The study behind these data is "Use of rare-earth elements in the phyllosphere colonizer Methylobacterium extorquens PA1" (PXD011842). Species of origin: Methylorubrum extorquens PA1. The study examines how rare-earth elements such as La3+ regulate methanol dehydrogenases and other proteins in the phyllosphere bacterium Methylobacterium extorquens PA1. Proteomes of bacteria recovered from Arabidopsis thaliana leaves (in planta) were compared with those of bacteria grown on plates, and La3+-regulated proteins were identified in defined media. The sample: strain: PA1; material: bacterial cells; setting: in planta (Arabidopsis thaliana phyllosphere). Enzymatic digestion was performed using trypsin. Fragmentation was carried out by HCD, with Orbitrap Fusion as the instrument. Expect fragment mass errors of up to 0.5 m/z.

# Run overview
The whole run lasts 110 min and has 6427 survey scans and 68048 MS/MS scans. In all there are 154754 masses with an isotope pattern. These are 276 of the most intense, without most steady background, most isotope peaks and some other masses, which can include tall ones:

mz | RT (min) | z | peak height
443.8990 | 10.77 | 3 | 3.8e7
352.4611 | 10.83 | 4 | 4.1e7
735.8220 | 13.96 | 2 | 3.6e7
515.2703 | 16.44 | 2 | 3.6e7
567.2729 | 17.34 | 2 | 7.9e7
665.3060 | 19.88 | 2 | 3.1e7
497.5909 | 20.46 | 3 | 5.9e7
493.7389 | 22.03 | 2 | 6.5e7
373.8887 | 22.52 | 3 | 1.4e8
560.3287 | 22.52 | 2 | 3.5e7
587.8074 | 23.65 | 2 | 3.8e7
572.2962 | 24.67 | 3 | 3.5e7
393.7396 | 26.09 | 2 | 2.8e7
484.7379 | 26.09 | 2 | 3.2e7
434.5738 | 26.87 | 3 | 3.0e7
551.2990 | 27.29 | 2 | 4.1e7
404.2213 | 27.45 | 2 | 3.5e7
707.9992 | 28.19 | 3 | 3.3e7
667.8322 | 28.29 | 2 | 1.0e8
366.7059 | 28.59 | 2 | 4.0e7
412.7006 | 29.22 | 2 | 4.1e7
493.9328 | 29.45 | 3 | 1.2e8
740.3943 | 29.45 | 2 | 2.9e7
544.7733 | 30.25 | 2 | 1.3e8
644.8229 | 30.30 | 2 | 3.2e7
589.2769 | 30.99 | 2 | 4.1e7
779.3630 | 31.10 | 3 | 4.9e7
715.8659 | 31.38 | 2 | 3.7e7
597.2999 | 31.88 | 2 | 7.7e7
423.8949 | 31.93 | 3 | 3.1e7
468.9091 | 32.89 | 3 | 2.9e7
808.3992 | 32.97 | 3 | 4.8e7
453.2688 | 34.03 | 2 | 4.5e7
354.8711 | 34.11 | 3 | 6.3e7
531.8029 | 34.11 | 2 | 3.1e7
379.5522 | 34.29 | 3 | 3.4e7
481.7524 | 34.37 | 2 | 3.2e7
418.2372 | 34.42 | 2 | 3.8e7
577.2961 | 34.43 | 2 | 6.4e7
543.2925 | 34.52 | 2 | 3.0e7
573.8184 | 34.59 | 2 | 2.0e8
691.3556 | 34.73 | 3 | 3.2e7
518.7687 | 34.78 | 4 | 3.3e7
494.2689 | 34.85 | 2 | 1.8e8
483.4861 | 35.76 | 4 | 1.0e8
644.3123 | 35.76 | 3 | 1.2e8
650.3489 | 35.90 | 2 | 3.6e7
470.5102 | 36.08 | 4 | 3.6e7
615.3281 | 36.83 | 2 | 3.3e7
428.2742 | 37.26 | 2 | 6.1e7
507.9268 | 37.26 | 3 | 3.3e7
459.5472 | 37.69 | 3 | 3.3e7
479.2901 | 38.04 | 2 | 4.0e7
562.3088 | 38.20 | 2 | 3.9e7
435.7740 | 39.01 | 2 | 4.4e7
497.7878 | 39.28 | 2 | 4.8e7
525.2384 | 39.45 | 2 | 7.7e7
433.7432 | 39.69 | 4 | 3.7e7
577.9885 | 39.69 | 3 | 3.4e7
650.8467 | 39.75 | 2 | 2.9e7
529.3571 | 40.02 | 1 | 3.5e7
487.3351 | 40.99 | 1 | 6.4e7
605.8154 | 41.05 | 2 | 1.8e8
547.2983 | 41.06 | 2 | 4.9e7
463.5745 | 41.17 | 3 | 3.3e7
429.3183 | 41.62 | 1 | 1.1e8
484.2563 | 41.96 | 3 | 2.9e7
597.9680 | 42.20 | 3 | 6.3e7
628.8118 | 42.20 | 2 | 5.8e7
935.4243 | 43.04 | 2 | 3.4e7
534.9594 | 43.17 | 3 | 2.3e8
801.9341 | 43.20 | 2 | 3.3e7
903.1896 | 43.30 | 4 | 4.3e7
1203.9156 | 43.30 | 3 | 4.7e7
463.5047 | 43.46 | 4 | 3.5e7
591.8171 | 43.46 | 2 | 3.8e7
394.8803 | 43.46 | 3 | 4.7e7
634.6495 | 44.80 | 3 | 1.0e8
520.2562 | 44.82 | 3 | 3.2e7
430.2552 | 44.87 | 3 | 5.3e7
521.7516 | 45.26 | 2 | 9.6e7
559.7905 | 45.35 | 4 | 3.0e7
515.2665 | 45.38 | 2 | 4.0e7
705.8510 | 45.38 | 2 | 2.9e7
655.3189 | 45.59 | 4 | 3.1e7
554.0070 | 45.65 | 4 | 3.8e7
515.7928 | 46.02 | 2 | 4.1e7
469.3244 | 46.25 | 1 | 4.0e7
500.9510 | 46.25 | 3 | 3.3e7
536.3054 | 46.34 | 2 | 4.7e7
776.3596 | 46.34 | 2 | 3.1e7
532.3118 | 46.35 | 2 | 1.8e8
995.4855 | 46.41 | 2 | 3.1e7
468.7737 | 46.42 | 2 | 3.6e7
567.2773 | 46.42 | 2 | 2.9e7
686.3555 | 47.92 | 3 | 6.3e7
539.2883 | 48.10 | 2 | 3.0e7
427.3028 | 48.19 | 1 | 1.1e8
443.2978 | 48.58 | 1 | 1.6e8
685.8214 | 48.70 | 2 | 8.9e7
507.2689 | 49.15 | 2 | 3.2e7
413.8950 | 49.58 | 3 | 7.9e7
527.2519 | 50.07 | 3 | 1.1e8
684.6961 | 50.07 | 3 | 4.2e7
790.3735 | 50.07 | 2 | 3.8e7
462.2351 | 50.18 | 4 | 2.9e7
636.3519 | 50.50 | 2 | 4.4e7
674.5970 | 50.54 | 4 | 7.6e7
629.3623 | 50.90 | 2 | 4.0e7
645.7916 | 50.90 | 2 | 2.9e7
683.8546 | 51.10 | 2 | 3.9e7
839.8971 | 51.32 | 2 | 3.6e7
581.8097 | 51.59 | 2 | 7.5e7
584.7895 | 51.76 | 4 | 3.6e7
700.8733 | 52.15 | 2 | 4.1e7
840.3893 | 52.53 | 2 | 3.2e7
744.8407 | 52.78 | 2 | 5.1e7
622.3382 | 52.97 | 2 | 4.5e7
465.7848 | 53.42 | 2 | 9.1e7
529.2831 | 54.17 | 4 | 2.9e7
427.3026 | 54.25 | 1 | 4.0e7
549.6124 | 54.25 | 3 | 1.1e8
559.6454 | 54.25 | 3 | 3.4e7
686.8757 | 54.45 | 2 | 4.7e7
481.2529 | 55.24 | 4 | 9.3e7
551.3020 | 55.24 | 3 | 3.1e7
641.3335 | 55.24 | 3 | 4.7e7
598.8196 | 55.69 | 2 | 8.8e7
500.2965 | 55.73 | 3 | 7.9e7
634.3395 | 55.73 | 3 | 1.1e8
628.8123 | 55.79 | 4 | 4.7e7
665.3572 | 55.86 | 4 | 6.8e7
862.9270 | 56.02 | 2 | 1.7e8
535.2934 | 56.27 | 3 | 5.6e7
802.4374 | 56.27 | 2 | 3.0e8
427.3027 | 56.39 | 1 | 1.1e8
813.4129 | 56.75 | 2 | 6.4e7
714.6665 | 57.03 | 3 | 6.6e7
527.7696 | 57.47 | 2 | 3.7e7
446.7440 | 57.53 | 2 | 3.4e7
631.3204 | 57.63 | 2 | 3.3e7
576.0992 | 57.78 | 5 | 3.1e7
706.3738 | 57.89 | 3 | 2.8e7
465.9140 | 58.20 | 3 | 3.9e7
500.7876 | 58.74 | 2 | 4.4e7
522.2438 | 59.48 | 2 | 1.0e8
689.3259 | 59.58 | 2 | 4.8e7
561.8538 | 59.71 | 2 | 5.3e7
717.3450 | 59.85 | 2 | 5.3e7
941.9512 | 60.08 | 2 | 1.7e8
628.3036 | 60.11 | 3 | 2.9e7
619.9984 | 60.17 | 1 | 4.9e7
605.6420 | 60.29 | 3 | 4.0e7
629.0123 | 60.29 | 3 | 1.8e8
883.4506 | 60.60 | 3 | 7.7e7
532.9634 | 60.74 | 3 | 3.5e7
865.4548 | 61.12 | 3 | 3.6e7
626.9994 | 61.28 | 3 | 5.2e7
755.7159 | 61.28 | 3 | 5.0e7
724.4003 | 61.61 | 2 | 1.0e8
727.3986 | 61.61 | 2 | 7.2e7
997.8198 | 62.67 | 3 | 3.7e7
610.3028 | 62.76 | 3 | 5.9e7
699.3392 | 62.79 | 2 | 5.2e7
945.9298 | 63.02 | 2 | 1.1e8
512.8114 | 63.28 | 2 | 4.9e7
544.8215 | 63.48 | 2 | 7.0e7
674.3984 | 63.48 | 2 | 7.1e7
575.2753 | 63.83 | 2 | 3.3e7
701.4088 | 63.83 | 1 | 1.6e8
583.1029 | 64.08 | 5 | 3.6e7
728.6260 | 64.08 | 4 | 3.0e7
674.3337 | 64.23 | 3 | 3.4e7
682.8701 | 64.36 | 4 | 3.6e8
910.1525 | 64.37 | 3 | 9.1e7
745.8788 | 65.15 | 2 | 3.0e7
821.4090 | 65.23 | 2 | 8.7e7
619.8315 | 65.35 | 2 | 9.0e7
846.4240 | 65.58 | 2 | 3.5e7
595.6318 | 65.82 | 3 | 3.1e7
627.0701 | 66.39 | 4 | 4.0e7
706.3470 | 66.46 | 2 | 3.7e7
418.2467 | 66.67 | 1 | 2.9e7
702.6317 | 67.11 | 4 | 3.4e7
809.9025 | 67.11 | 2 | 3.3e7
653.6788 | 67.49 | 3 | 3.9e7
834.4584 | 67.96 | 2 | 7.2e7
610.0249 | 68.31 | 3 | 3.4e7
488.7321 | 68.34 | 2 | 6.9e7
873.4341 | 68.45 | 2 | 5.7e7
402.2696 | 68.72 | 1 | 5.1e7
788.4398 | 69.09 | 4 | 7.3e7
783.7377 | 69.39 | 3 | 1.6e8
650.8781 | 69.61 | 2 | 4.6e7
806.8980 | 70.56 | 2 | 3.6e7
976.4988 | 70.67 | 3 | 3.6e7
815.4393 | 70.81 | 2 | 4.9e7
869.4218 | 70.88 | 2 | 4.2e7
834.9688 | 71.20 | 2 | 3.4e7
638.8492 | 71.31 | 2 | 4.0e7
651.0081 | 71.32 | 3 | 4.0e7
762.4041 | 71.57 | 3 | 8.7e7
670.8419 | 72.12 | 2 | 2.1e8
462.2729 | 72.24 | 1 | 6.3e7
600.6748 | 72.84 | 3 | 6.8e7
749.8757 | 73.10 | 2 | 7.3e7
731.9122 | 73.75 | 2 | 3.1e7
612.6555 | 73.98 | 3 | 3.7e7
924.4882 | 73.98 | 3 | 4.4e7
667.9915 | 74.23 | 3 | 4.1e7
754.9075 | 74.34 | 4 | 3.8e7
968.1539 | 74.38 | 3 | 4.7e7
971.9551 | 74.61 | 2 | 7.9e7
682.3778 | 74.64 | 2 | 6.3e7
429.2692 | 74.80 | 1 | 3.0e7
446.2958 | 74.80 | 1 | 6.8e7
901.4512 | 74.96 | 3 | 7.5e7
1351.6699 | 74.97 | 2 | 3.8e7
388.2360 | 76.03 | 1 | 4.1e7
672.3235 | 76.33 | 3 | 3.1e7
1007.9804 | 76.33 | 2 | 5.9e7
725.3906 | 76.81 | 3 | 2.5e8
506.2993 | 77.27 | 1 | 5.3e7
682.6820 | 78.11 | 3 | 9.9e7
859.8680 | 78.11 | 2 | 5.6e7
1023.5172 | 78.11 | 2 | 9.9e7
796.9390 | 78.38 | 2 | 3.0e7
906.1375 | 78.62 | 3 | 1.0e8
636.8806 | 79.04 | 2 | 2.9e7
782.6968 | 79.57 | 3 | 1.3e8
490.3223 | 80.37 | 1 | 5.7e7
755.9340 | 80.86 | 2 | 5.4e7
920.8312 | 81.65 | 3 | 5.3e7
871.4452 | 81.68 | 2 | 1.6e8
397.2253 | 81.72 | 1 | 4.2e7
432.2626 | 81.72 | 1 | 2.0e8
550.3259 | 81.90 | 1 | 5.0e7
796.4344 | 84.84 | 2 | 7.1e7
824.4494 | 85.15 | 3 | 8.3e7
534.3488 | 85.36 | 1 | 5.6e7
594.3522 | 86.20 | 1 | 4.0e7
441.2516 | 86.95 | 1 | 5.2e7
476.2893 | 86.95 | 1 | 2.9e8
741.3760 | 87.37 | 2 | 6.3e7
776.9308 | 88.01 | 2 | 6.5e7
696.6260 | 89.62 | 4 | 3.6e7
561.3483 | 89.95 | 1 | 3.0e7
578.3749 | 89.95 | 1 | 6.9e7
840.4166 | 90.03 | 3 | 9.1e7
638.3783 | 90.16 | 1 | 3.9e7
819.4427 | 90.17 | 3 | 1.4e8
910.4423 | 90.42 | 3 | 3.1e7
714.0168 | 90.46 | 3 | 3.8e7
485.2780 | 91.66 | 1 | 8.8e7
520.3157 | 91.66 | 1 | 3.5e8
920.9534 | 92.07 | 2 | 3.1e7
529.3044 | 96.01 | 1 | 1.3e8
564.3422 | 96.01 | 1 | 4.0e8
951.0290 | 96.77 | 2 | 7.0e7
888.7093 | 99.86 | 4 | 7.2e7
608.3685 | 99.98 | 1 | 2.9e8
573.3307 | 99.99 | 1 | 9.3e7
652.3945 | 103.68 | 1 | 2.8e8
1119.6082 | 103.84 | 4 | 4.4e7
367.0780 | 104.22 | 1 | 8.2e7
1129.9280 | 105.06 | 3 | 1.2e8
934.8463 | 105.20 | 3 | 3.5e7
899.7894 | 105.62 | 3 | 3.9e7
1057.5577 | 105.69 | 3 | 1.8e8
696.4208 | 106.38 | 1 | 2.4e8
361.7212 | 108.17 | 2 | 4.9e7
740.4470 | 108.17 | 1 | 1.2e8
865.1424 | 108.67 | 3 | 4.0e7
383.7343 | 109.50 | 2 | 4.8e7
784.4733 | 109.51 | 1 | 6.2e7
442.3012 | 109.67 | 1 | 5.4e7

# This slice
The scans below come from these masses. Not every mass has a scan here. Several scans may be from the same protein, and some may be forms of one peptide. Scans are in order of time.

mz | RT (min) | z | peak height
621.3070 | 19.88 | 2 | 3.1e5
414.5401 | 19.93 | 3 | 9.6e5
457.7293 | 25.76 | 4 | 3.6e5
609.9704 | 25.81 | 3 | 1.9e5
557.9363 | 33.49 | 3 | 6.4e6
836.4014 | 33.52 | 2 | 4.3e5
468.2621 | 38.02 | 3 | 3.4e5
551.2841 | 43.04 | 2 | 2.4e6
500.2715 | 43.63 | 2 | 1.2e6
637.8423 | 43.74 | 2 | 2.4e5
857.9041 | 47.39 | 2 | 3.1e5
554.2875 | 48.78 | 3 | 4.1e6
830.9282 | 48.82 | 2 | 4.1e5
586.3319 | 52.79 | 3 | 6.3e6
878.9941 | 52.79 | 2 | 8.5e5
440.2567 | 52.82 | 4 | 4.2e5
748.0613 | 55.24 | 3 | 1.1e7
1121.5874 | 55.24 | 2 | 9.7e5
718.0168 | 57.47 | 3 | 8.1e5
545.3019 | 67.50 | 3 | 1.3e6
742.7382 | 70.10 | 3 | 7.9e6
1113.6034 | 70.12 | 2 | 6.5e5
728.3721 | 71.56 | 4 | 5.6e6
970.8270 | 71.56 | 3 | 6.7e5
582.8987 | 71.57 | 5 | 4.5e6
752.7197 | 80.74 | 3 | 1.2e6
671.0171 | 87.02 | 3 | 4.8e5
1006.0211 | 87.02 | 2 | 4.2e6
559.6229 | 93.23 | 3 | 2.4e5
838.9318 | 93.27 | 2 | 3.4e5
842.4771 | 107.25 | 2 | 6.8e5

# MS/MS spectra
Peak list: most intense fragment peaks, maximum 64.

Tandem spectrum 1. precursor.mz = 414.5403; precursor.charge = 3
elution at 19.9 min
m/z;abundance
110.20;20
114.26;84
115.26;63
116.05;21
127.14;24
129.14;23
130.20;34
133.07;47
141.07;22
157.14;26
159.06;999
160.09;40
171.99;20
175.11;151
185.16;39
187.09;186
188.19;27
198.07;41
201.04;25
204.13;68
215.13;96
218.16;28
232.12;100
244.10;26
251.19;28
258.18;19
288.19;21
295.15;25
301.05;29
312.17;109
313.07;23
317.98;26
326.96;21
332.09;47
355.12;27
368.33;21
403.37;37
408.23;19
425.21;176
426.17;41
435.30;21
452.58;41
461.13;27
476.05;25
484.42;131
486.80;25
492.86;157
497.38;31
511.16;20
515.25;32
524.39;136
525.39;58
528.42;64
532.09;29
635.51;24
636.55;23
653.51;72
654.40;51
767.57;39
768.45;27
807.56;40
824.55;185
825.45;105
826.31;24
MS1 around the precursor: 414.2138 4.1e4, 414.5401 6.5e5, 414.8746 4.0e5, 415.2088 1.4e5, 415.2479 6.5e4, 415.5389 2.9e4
Call: SVAC[Carbamidomethyl]GNEVLHR - high
Fragment ions: 175.11 [y1], 312.17 [y2], 425.21 [y3], 524.39 [y4], 653.51 [y5], 824.55 [y7], 492.86 [y8²⁺], 528.42 [y9²⁺], 187.09 [b2], 258.18 [b3], 159.06 [a2], 110.20 [imm(H)], 426.17 [y3 M+1], 525.39 [y4 M+1], 825.45 [y7 M+1]

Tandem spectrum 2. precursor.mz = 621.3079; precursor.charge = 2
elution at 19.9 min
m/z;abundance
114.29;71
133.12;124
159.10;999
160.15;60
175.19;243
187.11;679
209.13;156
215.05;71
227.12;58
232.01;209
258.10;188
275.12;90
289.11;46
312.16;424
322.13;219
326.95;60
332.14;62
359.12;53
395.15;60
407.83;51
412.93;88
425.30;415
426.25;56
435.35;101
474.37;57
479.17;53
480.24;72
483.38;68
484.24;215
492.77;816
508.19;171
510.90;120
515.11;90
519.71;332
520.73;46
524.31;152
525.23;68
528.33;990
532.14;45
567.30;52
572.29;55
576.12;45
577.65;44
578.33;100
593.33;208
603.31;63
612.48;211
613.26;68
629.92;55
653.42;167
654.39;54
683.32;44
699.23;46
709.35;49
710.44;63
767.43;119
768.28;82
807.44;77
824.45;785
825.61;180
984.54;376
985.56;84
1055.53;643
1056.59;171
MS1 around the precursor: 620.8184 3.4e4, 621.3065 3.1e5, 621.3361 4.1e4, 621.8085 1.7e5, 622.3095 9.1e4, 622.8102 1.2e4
The same neutral mass as scan 1, in a different charge state and at about the same time. Shared peaks include scan 1's y1, y2, y3, y4, y5, y7, y8²⁺ and y9²⁺.
Call: SVAC[Carbamidomethyl]GNEVLHR - high
Fragment ions: 175.19 [y1], 312.16 [y2], 425.30 [y3], 524.31 [y4], 653.42 [y5], 767.43 [y6], 824.45 [y7], 412.93 [y7²⁺], 984.54 [y8], 492.77 [y8²⁺], 1055.53 [y9], 528.33 [y9²⁺], 187.11 [b2], 258.10 [b3], 807.44 [y7-NH3], 572.29 [b6-NH3], 159.10 [a2], 612.48 [p-H2O²⁺], 426.25 [y3 M+1], 525.23 [y4 M+1], 654.39 [y5 M+1], 825.61 [y7 M+1], 985.56 [y8 M+1], 1056.59 [y9 M+1]

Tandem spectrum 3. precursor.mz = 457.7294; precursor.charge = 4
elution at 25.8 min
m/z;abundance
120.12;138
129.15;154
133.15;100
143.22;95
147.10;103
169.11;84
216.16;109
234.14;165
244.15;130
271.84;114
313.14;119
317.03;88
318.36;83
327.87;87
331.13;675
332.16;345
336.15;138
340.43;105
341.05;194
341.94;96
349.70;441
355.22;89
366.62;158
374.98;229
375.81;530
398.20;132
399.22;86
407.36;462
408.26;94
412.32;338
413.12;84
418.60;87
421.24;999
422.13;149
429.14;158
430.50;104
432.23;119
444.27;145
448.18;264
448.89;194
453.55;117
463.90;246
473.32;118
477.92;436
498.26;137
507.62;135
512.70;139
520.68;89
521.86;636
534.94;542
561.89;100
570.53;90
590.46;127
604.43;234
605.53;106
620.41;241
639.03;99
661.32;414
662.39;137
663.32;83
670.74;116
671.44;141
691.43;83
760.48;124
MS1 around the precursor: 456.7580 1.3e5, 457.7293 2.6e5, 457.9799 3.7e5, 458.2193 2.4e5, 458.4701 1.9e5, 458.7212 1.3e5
Call: RATHGGTC[Carbamidomethyl]LNVGC[Carbamidomethyl]IPSK - high
Fragment ions: 147.10 [y1], 234.14 [y2], 331.13 [y3], 444.27 [y4], 661.32 [y6], 760.48 [y7], 421.24 [b8²⁺], 477.92 [b9²⁺], 534.94 [b10²⁺], 216.16 [y2-H2O], 412.32 [b8-H2O²⁺], 662.39 [y6 M+1]

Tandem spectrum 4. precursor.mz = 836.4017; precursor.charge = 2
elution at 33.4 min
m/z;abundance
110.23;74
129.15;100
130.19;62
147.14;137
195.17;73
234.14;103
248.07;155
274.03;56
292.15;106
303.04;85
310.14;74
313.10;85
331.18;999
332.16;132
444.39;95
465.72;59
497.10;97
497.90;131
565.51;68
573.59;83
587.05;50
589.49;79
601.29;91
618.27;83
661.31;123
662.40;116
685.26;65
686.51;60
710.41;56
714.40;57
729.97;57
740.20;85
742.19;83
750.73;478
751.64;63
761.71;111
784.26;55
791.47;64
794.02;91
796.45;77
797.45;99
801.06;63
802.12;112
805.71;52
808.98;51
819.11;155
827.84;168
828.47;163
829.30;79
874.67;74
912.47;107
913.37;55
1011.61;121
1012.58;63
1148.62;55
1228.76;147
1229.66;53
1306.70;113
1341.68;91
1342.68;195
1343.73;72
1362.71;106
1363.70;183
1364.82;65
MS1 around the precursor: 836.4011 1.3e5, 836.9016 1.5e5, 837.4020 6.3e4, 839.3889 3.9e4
Compared with scan 3, this peptide measures about 156.10 Da lighter. The peaks in common include that scan's y1, y2, y3, y4 and y6.
Call: ATHGGTC[Carbamidomethyl]LNVGC[Carbamidomethyl]IPSK - high
Fragment ions: 147.14 [y1], 234.14 [y2], 331.18 [y3], 444.39 [y4], 661.31 [y6], 874.67 [y8], 1362.71 [y13], 750.73 [y14²⁺], 801.06 [y15²⁺], 310.14 [b3], 685.26 [b7], 912.47 [b9], 1011.61 [b10], 1228.76 [b12], 1341.68 [b13], 129.15 [y1-H2O], 313.10 [y3-H2O], 565.51 [y10-H2O²⁺], 292.15 [b3-H2O], 110.23 [imm(H)], 913.37 [b9 M+1], 1012.58 [b10 M+1], 1229.66 [b12 M+1]

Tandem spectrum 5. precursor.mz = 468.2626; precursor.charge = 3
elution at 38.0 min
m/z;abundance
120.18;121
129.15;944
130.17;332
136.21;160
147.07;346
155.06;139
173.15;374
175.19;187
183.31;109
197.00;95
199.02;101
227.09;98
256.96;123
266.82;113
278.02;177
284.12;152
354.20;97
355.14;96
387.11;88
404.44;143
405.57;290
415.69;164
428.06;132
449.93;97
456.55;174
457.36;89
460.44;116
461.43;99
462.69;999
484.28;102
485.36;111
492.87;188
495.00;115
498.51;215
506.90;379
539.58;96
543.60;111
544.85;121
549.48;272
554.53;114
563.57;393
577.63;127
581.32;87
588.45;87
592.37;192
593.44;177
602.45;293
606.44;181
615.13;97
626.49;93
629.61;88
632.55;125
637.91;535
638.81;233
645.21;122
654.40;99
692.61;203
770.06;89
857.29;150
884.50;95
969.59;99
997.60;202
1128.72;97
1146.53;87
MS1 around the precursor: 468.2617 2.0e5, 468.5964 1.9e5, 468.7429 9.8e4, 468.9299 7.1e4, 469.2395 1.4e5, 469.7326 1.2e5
Call: KAEEVLRDALMK - high
Fragment ions: 147.07 [y1], 278.02 [y2], 602.45 [y10²⁺], 637.91 [y11²⁺], 506.90 [b9²⁺], 563.57 [b10²⁺], 129.15 [y1-H2O]

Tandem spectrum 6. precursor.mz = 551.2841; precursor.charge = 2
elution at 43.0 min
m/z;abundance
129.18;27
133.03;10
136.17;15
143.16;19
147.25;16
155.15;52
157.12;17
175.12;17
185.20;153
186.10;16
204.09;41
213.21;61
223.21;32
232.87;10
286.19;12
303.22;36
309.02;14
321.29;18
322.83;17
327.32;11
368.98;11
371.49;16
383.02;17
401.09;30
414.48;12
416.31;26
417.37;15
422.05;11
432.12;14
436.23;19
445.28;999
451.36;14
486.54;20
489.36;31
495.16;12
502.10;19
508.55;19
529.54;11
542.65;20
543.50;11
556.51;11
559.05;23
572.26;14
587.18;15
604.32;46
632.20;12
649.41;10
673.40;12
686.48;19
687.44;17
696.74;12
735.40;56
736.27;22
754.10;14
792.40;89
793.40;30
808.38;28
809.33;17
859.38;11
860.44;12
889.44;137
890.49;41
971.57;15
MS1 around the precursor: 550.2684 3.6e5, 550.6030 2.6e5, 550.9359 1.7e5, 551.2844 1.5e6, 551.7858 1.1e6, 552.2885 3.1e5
Call: VLPGMDGEVGK - high
Fragment ions: 204.09 [y2], 303.22 [y3], 489.36 [y5], 604.32 [y6], 735.40 [y7], 792.40 [y8], 889.44 [y9], 445.28 [y9²⁺], 213.21 [b2], 129.18 [y1-H2O], 185.20 [a2], 736.27 [y7 M+1], 793.40 [y8 M+1], 890.49 [y9 M+1]

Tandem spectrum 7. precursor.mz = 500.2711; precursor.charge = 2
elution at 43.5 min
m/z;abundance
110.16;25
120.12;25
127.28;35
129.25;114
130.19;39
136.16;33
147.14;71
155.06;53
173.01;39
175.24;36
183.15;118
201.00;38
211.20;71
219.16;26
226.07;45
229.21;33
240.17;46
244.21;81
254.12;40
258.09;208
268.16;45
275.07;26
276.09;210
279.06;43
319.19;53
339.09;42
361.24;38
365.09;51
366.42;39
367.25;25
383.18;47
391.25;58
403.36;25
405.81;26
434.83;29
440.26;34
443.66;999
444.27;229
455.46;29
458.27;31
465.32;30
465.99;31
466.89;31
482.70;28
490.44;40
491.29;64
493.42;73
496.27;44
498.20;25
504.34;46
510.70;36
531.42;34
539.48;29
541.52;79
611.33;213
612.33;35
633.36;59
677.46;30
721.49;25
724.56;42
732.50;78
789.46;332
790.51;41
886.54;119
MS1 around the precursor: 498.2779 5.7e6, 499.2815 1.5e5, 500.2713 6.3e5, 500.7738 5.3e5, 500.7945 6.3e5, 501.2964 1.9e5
Call: LPGVEIDEK - high
Fragment ions: 147.14 [y1], 276.09 [y2], 391.25 [y3], 504.34 [y4], 633.36 [y5], 732.50 [y6], 789.46 [y7], 886.54 [y8], 443.66 [y8²⁺], 211.20 [b2], 268.16 [b3], 496.27 [b5], 724.56 [b7], 129.25 [y1-H2O], 183.15 [a2], 240.17 [a3], 790.51 [y7 M+1]

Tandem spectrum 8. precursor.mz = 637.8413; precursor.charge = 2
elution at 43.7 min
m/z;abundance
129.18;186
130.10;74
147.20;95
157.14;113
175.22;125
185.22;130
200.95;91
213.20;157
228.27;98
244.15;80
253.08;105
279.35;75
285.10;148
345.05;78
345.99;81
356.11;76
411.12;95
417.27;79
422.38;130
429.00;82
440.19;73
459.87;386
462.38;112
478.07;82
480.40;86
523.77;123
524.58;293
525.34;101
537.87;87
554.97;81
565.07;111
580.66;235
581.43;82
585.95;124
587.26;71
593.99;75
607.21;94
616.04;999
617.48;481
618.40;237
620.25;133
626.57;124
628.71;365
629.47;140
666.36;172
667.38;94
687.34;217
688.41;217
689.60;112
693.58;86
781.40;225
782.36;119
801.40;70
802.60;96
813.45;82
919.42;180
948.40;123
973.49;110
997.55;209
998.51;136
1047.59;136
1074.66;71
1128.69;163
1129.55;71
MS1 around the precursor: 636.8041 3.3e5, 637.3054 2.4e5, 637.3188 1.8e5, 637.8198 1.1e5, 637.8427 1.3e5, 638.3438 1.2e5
Call: AEEVLRDALMK - fairly high
Fragment ions: 147.20 [y1], 462.38 [y4], 1074.66 [y9], 537.87 [y9²⁺], 200.95 [b2], 429.00 [b4], 813.45 [b7], 997.55 [b9], 1128.69 [b10], 129.18 [y1-H2O], 411.12 [b4-H2O], 628.71 [p-H2O²⁺], 998.51 [b9 M+1], 1129.55 [b10 M+1]

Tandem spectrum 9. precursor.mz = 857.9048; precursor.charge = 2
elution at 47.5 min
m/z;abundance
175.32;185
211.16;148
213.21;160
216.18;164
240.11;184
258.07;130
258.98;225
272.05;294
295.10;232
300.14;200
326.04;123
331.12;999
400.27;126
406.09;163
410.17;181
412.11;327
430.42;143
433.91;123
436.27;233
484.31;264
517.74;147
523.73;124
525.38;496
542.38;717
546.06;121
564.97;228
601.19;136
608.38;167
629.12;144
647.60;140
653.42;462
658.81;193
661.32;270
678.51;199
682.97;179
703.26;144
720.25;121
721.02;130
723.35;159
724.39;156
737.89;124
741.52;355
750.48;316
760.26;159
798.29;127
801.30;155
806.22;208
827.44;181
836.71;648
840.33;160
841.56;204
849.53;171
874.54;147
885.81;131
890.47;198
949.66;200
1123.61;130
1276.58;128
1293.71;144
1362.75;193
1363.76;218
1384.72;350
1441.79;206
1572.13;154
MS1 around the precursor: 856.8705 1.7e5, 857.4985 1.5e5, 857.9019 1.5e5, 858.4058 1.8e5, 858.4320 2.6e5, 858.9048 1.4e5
Compared with scan 4, this peptide measures about 43.01 Da heavier. Shared peaks include that scan's y3, y6, y8, y13 and y14²⁺. Shifted by that mass: scan 4's b13 to 1384.72.
Call: [Carbamyl]-ATHGGTC[Carbamidomethyl]LNVGC[Carbamidomethyl]IPSK - medium
Fragment ions: 331.12 [y3], 661.32 [y6], 760.26 [y7], 874.54 [y8], 653.42 [y12²⁺], 1362.75 [y13], 750.48 [y14²⁺], 216.18 [b2], 410.17 [b4], 841.56 [b8], 1384.72 [b13], 741.52 [b14²⁺ or y14-H2O²⁺]

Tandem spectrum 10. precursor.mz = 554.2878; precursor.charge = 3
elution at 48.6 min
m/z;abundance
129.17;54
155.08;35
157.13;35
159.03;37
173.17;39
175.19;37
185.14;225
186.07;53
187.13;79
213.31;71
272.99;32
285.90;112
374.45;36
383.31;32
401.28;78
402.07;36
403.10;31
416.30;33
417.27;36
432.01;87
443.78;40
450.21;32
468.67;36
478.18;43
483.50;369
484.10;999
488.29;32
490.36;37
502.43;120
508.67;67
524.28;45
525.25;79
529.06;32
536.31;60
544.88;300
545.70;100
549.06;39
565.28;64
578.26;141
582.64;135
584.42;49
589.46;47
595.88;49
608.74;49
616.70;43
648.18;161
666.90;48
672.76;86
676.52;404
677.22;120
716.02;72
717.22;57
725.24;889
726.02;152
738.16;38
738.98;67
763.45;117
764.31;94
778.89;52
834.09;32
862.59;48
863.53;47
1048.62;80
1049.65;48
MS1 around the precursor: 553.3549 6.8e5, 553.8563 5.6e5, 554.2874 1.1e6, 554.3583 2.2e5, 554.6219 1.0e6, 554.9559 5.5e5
Against scan 6, the neutral mass is about 559.29 Da heavier. The peaks in common include scan 6's b2. Moved by the same mass, divided by the ion's charge: scan 6's y2 to 763.45 (y6 here), y3 to 862.59 (y7 here), y5 to 1048.62 (y9 here), y9²⁺ to 725.24 (y13²⁺ here).
Call: VLPGMDGEVGKQFQR - high
Fragment ions: 175.19 [y1], 450.21 [y3], 578.26 [y4], 763.45 [y6], 862.59 [y7], 432.01 [y7²⁺], 1048.62 [y9], 582.64 [y10²⁺], 648.18 [y11²⁺], 676.52 [y12²⁺], 725.24 [y13²⁺], 483.50 [y13³⁺], 213.31 [b2], 157.13 [y1-H2O], 185.14 [a2], 1049.65 [y9 M+1]

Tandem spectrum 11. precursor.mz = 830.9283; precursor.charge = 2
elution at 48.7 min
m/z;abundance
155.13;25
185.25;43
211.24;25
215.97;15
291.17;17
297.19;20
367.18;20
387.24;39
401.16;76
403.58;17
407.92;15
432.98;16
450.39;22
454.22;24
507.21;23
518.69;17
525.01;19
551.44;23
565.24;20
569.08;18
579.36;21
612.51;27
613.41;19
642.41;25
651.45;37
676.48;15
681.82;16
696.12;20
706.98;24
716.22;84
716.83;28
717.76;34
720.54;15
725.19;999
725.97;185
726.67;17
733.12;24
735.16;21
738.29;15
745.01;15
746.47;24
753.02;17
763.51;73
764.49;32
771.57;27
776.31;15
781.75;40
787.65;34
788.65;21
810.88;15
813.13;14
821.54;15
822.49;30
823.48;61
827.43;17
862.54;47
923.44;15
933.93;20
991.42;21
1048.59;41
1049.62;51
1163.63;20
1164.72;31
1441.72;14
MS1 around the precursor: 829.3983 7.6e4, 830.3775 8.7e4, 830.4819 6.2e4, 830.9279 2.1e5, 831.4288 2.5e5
The same neutral mass as scan 10, at another charge and at about the same time. Shared peaks include that scan's y3, y6, y7, y9 and y13²⁺.
Call: VLPGMDGEVGKQFQR - high
Fragment ions: 450.39 [y3], 763.51 [y6], 862.54 [y7], 991.42 [y8], 1048.59 [y9], 1163.63 [y10], 725.19 [y13²⁺], 746.47 [y6-NH3], 716.22 [y13-H2O²⁺], 185.25 [a2], 642.41 [a7], 764.49 [y6 M+1]

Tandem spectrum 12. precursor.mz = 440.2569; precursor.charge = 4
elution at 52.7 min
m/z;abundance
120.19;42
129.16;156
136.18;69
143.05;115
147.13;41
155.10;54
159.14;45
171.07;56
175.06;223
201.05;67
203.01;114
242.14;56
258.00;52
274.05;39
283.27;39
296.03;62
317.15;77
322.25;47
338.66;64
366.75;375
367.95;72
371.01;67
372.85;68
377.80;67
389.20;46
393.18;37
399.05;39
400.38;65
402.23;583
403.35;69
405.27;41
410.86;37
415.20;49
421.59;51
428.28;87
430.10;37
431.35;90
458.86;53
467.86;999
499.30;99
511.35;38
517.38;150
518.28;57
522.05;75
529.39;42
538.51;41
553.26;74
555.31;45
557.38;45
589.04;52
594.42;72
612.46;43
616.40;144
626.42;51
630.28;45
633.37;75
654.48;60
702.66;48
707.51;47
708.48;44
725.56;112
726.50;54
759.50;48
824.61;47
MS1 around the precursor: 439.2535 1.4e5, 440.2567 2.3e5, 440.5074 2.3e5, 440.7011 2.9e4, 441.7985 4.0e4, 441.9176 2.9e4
Call: LLKEVAAVMAVSGGTRR - high
Fragment ions: 175.06 [y1], 633.37 [y6], 366.75 [y7²⁺], 402.23 [y8²⁺], 467.86 [y9²⁺], 517.38 [y10²⁺], 654.48 [b6], 725.56 [b7], 824.61 [b8], 616.40 [y6-NH3], 707.51 [b7-H2O], 726.50 [b7 M+1]

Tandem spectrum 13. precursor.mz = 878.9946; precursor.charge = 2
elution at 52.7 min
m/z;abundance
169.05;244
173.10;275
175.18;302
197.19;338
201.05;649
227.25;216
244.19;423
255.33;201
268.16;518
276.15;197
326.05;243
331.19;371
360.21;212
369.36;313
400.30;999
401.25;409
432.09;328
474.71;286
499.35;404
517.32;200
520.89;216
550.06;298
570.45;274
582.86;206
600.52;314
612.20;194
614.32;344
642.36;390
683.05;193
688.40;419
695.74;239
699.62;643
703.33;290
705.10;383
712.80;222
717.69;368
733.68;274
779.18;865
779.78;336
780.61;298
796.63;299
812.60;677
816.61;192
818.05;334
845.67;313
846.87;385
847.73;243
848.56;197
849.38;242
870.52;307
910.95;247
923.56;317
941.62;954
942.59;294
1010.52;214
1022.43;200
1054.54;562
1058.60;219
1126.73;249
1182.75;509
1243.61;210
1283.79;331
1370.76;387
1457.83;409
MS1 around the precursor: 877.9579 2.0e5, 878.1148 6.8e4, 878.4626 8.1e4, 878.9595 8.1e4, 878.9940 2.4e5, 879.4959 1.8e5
Call: TVVSSTGALELAEVPKR - high
Fragment ions: 175.18 [y1], 400.30 [y3], 499.35 [y4], 699.62 [y6], 812.60 [y7], 941.62 [y8], 1054.54 [y9], 1182.75 [y11], 1283.79 [y12], 642.36 [y12²⁺], 1370.76 [y13], 1457.83 [y14], 779.18 [y15²⁺], 201.05 [b2], 703.33 [b8], 816.61 [b9], 1058.60 [b11], 582.86 [y11-H2O²⁺], 614.32 [b7-H2O], 173.10 [a2], 942.59 [y8 M+1]

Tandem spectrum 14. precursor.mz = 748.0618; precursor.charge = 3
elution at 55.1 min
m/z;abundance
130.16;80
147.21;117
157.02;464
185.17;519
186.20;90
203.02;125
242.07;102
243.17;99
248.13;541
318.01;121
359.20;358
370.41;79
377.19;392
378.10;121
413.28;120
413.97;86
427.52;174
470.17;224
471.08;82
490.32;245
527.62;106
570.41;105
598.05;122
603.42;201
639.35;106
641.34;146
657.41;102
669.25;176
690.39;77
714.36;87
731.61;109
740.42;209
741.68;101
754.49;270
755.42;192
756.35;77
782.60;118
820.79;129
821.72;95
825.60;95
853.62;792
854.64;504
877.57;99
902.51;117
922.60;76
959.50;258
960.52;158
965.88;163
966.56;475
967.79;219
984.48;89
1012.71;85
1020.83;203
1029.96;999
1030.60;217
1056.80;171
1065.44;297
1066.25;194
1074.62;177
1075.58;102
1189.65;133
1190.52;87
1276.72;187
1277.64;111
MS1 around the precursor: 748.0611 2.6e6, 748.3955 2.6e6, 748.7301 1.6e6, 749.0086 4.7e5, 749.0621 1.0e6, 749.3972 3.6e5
Call: IAGAGRVEVISDDGGNQLLETK - high
Fragment ions: 147.21 [y1], 248.13 [y2], 377.19 [y3], 490.32 [y4], 603.42 [y5], 731.61 [y6], 902.51 [y8], 959.50 [y9], 1074.62 [y10], 1189.65 [y11], 1276.72 [y12], 965.88 [y18²⁺], 1029.96 [y20²⁺], 1065.44 [y21²⁺], 185.17 [b2], 242.07 [b3], 370.41 [b5], 754.49 [b8], 853.62 [b9], 427.52 [b9²⁺], 966.56 [b10], 527.62 [b11²⁺], 820.79 [b17²⁺], 130.16 [y1-NH3], 359.20 [y3-H2O], 714.36 [y6-NH3], 690.39 [b15-H2O²⁺], 157.02 [a2], 378.10 [y3 M+1], 854.64 [b9 M+1], 960.52 [y9 M+1], 1075.58 [y10 M+1], 1190.52 [y11 M+1], 1277.64 [y12 M+1]

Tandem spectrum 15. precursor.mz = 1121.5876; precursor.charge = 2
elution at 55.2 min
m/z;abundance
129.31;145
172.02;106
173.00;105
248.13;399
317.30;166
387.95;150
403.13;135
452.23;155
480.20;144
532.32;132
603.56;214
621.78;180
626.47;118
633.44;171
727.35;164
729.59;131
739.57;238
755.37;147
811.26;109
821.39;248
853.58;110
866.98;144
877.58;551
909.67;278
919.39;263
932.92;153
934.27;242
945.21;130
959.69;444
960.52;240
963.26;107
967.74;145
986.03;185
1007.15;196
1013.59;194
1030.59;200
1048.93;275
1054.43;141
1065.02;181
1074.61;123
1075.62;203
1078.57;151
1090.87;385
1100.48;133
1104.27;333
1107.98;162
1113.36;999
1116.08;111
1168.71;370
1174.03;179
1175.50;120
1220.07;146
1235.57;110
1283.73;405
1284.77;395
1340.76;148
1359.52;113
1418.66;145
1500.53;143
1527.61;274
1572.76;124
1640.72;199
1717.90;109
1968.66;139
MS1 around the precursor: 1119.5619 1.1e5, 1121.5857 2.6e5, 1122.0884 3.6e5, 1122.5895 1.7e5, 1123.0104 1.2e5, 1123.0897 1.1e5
Same neutral mass as scan 14, in a different charge state and at about the same time. Shared peaks include that scan's b9, y2, y5, y9, y10 and y21²⁺.
Call: IAGAGRVEVISDDGGNQLLETK - fairly high
Fragment ions: 248.13 [y2], 603.56 [y5], 959.69 [y9], 1074.61 [y10], 1065.02 [y21²⁺], 853.58 [b9], 1168.71 [b12], 1283.73 [b13], 1340.76 [b14], 129.31 [y1-H2O], 960.52 [y9 M+1], 1284.77 [b13 M+1]

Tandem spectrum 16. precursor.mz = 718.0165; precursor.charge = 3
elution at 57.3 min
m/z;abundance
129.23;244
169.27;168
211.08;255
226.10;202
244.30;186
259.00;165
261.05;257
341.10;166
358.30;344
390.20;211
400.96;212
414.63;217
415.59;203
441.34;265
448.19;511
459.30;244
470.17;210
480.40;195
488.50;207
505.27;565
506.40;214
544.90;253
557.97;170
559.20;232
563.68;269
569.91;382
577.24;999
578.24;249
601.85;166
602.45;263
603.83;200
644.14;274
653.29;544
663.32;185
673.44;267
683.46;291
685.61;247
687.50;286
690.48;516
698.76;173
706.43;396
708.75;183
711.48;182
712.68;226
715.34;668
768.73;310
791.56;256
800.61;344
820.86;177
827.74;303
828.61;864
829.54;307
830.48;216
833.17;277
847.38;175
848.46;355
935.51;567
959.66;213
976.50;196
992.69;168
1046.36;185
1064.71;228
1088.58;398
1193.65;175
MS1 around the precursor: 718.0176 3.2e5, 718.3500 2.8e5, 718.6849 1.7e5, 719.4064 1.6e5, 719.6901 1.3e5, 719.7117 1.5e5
Call: ARPGYGLIMEESGTIEGTDR - high
Fragment ions: 448.19 [y4], 577.24 [y5], 690.48 [y6], 791.56 [y7], 848.46 [y8], 935.51 [y9], 1064.71 [y10], 1193.65 [y11], 602.45 [b6], 715.34 [b7], 358.30 [b7²⁺], 828.61 [b8], 959.66 [b9], 480.40 [b9²⁺], 1088.58 [b10], 544.90 [b10²⁺], 653.29 [b12²⁺], 559.20 [y5-H2O], 211.08 [b2-NH3], 578.24 [y5 M+1], 829.54 [b8 M+1]

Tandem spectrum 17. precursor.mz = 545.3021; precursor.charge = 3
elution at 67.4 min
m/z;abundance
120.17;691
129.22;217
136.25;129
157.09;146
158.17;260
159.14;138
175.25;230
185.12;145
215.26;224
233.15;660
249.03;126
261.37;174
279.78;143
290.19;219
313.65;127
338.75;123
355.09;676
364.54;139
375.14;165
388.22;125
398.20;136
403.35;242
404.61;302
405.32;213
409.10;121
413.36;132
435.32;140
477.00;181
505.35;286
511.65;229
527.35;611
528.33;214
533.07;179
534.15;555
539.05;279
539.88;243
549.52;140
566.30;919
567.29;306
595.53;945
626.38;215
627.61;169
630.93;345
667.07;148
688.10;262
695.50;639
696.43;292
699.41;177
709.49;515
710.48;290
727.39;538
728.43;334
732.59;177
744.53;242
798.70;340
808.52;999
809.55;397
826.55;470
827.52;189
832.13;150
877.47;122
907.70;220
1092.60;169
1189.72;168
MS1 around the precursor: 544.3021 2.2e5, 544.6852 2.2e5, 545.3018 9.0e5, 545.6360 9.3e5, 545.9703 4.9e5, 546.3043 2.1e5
Call: RLGAEVTVIEYLDR - high
Fragment ions: 175.25 [y1], 290.19 [y2], 403.35 [y3], 566.30 [y4], 695.50 [y5], 808.52 [y6], 398.20 [b4], 527.35 [b5], 626.38 [b6], 313.65 [b6²⁺], 727.39 [b7], 364.54 [b7²⁺], 826.55 [b8], 158.17 [y1-NH3], 709.49 [b7-H2O], 129.22 [a1], 528.33 [b5 M+1], 567.29 [y4 M+1], 696.43 [y5 M+1], 710.48 [b7-H2O M+1], 809.55 [y6 M+1], 827.52 [b8 M+1]

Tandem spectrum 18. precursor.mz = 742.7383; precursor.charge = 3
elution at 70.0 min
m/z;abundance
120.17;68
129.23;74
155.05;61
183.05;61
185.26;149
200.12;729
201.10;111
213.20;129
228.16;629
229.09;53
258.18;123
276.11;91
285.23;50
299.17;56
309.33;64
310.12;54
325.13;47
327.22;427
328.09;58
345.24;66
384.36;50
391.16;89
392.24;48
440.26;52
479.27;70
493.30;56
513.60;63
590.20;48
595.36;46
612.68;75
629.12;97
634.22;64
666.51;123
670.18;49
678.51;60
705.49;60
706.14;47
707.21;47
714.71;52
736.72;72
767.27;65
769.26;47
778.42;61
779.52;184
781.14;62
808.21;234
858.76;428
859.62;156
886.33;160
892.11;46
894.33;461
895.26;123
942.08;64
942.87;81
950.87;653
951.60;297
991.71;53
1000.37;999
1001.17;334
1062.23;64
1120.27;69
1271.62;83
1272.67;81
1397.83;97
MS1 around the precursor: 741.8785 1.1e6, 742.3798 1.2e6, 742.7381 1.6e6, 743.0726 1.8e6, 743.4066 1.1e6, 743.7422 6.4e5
Compared with scan 7, the neutral mass is about 1226.67 Da heavier. The peaks in common include scan 7's y2, y3 and y8.
Call: NIVIATGSDVTRLPGVEIDEK - high
Fragment ions: 276.11 [y2], 391.16 [y3], 886.33 [y8], 629.12 [y11²⁺], 678.51 [y12²⁺], 779.52 [y14²⁺], 808.21 [y15²⁺], 858.76 [y16²⁺], 894.33 [y17²⁺], 950.87 [y18²⁺], 1000.37 [y19²⁺], 228.16 [b2], 327.22 [b3], 440.26 [b4], 258.18 [y2-H2O], 493.30 [b5-H2O], 595.36 [b6-NH3], 200.12 [a2], 299.17 [a3], 736.72 [p-H2O³⁺]

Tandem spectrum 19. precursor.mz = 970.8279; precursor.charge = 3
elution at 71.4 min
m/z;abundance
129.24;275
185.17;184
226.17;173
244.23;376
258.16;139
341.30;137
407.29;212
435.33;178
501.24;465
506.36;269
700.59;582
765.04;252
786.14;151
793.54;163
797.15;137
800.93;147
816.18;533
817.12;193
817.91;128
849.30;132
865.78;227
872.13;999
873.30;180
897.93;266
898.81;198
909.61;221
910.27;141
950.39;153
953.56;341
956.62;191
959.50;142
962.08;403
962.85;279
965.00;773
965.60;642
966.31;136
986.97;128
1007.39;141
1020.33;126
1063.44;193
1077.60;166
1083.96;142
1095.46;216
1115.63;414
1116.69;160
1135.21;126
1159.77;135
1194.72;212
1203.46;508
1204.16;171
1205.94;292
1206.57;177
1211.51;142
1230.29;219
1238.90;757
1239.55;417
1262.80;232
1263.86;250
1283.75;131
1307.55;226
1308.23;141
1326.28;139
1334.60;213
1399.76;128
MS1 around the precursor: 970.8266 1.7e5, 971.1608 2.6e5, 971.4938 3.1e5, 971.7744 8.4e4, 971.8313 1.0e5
Call: ALLHASEAFEEANKHFSELGIDVGTPK - high
Fragment ions: 244.23 [y2], 501.24 [y5], 1115.63 [y11], 1262.80 [y12], 1399.76 [y13], 700.59 [y13²⁺], 1095.46 [y20²⁺], 1159.77 [y21²⁺], 1203.46 [y22²⁺], 1238.90 [y23²⁺], 1307.55 [y24²⁺], 872.13 [y24³⁺], 909.61 [y25³⁺], 185.17 [b2], 435.33 [b4], 506.36 [b5], 793.54 [b8], 1063.44 [b19²⁺], 1205.94 [b22²⁺], 1283.75 [b24²⁺], 1334.60 [b25²⁺], 226.17 [y2-H2O], 816.18 [b15-H2O²⁺], 407.29 [a4], 965.00 [p-H2O³⁺], 1116.69 [y11 M+1]

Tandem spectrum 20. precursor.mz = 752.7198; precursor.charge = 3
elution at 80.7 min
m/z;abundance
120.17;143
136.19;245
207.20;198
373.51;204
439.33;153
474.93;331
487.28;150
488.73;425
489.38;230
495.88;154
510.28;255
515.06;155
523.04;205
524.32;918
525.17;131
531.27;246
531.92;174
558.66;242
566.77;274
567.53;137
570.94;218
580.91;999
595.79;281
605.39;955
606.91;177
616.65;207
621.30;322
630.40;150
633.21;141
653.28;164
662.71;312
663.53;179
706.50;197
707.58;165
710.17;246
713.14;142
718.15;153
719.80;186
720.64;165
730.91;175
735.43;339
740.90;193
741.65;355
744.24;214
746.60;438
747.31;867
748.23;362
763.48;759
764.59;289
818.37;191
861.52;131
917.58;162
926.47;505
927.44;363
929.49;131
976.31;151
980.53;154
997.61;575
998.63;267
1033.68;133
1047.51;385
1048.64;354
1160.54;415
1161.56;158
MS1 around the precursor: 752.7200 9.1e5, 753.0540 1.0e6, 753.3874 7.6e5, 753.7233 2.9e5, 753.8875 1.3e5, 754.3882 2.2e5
Call: VSGRQDFADALVAYGTPYLGR - fairly high
Fragment ions: 605.39 [y5], 706.50 [y6], 763.48 [y7], 926.47 [y8], 997.61 [y9], 719.80 [y20³⁺], 861.52 [b8], 488.73 [b9²⁺], 1047.51 [b10], 524.32 [b10²⁺], 1160.54 [b11], 580.91 [b11²⁺], 630.40 [b12²⁺], 980.53 [y9-NH3], 510.28 [b5-H2O], 120.17 [imm(F)], 136.19 [imm(Y)], 764.59 [y7 M+1], 927.44 [y8 M+1], 998.63 [y9 M+1], 1161.56 [b11 M+1]

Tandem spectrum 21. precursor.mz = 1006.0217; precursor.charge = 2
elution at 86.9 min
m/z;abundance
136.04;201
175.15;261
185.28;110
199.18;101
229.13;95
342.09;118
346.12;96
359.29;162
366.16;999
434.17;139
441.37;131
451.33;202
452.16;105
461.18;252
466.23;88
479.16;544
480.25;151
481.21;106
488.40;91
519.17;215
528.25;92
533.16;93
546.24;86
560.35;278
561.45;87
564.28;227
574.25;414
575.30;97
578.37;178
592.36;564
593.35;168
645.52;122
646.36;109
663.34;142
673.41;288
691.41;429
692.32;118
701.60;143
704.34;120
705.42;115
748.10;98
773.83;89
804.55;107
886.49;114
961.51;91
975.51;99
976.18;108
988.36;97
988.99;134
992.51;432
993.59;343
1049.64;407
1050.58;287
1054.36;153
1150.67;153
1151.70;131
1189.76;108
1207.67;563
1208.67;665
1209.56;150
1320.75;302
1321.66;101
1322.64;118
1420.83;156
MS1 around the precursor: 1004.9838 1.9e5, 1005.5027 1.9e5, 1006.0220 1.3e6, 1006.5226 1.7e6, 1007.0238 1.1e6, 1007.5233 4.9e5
Call: SYDLIVIGTGPGGYVC[Carbamidomethyl]AIR - high
Fragment ions: 175.15 [y1], 359.29 [y3], 519.17 [y4], 992.51 [y9], 1049.64 [y10], 1150.67 [y11], 1207.67 [y12], 1320.75 [y13], 366.16 [b3], 479.16 [b4], 592.36 [b5], 691.41 [b6], 804.55 [b7], 975.51 [y9-NH3], 461.18 [b4-H2O], 574.25 [b5-H2O], 673.41 [b6-H2O], 451.33 [a4], 564.28 [a5], 663.34 [a6], 136.04 [imm(Y)], 480.25 [b4 M+1], 575.30 [b5-H2O M+1], 593.35 [b5 M+1], 692.32 [b6 M+1], 993.59 [y9 M+1], 1050.58 [y10 M+1], 1151.70 [y11 M+1], 1321.66 [y13 M+1]

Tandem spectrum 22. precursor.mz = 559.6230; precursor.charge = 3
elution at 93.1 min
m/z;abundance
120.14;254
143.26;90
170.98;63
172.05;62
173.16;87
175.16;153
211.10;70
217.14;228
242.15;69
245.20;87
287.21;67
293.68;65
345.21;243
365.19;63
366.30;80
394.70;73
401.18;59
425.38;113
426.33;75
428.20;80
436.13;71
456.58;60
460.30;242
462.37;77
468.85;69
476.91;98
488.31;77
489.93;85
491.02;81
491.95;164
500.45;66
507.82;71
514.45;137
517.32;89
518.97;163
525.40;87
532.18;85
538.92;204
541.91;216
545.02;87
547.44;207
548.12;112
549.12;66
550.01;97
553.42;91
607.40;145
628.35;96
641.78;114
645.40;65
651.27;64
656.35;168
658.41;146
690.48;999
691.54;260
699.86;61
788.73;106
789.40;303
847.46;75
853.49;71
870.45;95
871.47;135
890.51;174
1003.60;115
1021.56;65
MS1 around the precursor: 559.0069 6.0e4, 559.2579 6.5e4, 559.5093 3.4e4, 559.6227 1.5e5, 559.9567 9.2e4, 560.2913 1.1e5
Call: MINSPLMTVMVDAVR - high
Fragment ions: 175.16 [y1], 345.21 [y3], 173.16 [y3²⁺], 460.30 [y4], 690.48 [y6], 789.40 [y7], 890.51 [y8], 1021.56 [y9], 245.20 [b2], 656.35 [b6], 607.40 [y11-H2O²⁺], 428.20 [b4-H2O], 870.45 [b8-H2O], 871.47 [b8-NH3], 217.14 [a2], 628.35 [a6], 691.54 [y6 M+1]

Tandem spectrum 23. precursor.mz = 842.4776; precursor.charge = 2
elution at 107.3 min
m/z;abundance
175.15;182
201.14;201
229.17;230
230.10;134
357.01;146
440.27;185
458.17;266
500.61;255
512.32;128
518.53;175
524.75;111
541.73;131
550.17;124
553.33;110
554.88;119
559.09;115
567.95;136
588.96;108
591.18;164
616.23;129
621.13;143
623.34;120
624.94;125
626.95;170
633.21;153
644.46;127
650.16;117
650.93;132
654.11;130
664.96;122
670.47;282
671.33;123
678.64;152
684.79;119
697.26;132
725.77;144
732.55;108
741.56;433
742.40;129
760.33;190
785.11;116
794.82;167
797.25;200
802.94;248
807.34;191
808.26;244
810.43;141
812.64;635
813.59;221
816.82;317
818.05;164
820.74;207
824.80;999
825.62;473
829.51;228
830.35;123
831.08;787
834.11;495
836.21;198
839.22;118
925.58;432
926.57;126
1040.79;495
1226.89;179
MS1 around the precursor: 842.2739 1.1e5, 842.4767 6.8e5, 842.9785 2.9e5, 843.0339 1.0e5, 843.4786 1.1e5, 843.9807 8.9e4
Call: DLQTWDIAAGIILVR - high
Fragment ions: 175.15 [y1], 500.61 [y4], 670.47 [y6], 741.56 [y7], 812.64 [y8], 925.58 [y9], 1040.79 [y10], 1226.89 [y11], 785.11 [y14²⁺], 229.17 [b2], 458.17 [b4], 644.46 [b5], 440.27 [b4-H2O], 201.14 [a2], 616.23 [a5], 671.33 [y6 M+1], 813.59 [y8 M+1], 926.57 [y9 M+1]

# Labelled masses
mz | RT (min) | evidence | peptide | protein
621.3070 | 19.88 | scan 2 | SVAC[Carbamidomethyl]GNEVLHR | Inositol-1-monophosphatase (A0A1S1P2W4)
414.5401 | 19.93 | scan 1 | SVAC[Carbamidomethyl]GNEVLHR | Inositol-1-monophosphatase (A0A1S1P2W4)
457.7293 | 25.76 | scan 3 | RATHGGTC[Carbamidomethyl]LNVGC[Carbamidomethyl]IPSK | lpd
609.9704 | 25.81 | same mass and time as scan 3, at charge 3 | RATHGGTC[Carbamidomethyl]LNVGC[Carbamidomethyl]IPSK | lpd
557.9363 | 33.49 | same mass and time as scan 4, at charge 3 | ATHGGTC[Carbamidomethyl]LNVGC[Carbamidomethyl]IPSK | lpd
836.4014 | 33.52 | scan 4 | ATHGGTC[Carbamidomethyl]LNVGC[Carbamidomethyl]IPSK | lpd
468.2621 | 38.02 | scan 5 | KAEEVLRDALMK | Inositol-1-monophosphatase (A0A1S1P2W4)
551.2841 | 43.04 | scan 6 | VLPGMDGEVGK | lpd
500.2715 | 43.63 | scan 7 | LPGVEIDEK | lpd
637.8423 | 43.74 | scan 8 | AEEVLRDALMK | Inositol-1-monophosphatase (A0A1S1P2W4)
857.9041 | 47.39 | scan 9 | [Carbamyl]-ATHGGTC[Carbamidomethyl]LNVGC[Carbamidomethyl]IPSK (uncertain) | lpd, if the peptide is right
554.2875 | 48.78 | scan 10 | VLPGMDGEVGKQFQR | lpd
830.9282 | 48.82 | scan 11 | VLPGMDGEVGKQFQR | lpd
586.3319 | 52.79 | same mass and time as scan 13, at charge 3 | TVVSSTGALELAEVPKR | lpd
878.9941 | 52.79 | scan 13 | TVVSSTGALELAEVPKR | lpd
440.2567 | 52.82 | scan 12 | LLKEVAAVMAVSGGTRR | Inositol-1-monophosphatase (A0A1S1P2W4)
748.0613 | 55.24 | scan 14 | IAGAGRVEVISDDGGNQLLETK | lpd
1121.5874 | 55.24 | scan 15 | IAGAGRVEVISDDGGNQLLETK | lpd
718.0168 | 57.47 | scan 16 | ARPGYGLIMEESGTIEGTDR | Inositol-1-monophosphatase (A0A1S1P2W4)
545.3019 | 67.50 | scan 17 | RLGAEVTVIEYLDR | lpd
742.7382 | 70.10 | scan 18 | NIVIATGSDVTRLPGVEIDEK | lpd
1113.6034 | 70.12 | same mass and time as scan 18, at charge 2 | NIVIATGSDVTRLPGVEIDEK | lpd
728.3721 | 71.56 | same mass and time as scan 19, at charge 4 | ALLHASEAFEEANKHFSELGIDVGTPK | lpd
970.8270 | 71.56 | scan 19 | ALLHASEAFEEANKHFSELGIDVGTPK | lpd
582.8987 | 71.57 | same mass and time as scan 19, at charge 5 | ALLHASEAFEEANKHFSELGIDVGTPK | lpd
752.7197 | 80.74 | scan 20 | VSGRQDFADALVAYGTPYLGR | Inositol-1-monophosphatase (A0A1S1P2W4)
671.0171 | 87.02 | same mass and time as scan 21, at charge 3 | SYDLIVIGTGPGGYVC[Carbamidomethyl]AIR | lpd
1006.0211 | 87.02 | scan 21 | SYDLIVIGTGPGGYVC[Carbamidomethyl]AIR | lpd
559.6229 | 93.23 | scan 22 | MINSPLMTVMVDAVR | Inositol-1-monophosphatase (A0A1S1P2W4)
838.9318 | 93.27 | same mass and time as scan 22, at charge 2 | MINSPLMTVMVDAVR | Inositol-1-monophosphatase (A0A1S1P2W4)
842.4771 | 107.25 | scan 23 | DLQTWDIAAGIILVR | Inositol-1-monophosphatase (A0A1S1P2W4)

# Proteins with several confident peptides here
- Scans 1, 2, 5, 8, 12, 16, 20, 22 and 23: 8 peptides of Inositol-1-monophosphatase (BK022_18435, A0A1S1P2W4, Methylorubrum extorquens). These scans cover residues 1-15, 48-79, 144-164, 170-186, 209-223 and 243-253 of its 264 residues.
- Scans 3, 4, 6, 7, 10, 11, 13, 14, 15, 17, 18, 19 and 21: 11 peptides of Dihydrolipoyl dehydrogenase (lpd, A0A2N9AUD6, Methylorubrum extorquens). These scans cover residues 2-20, 34-77, 116-175 and 194-222 of its 467 residues. Scan 9 may belong here too.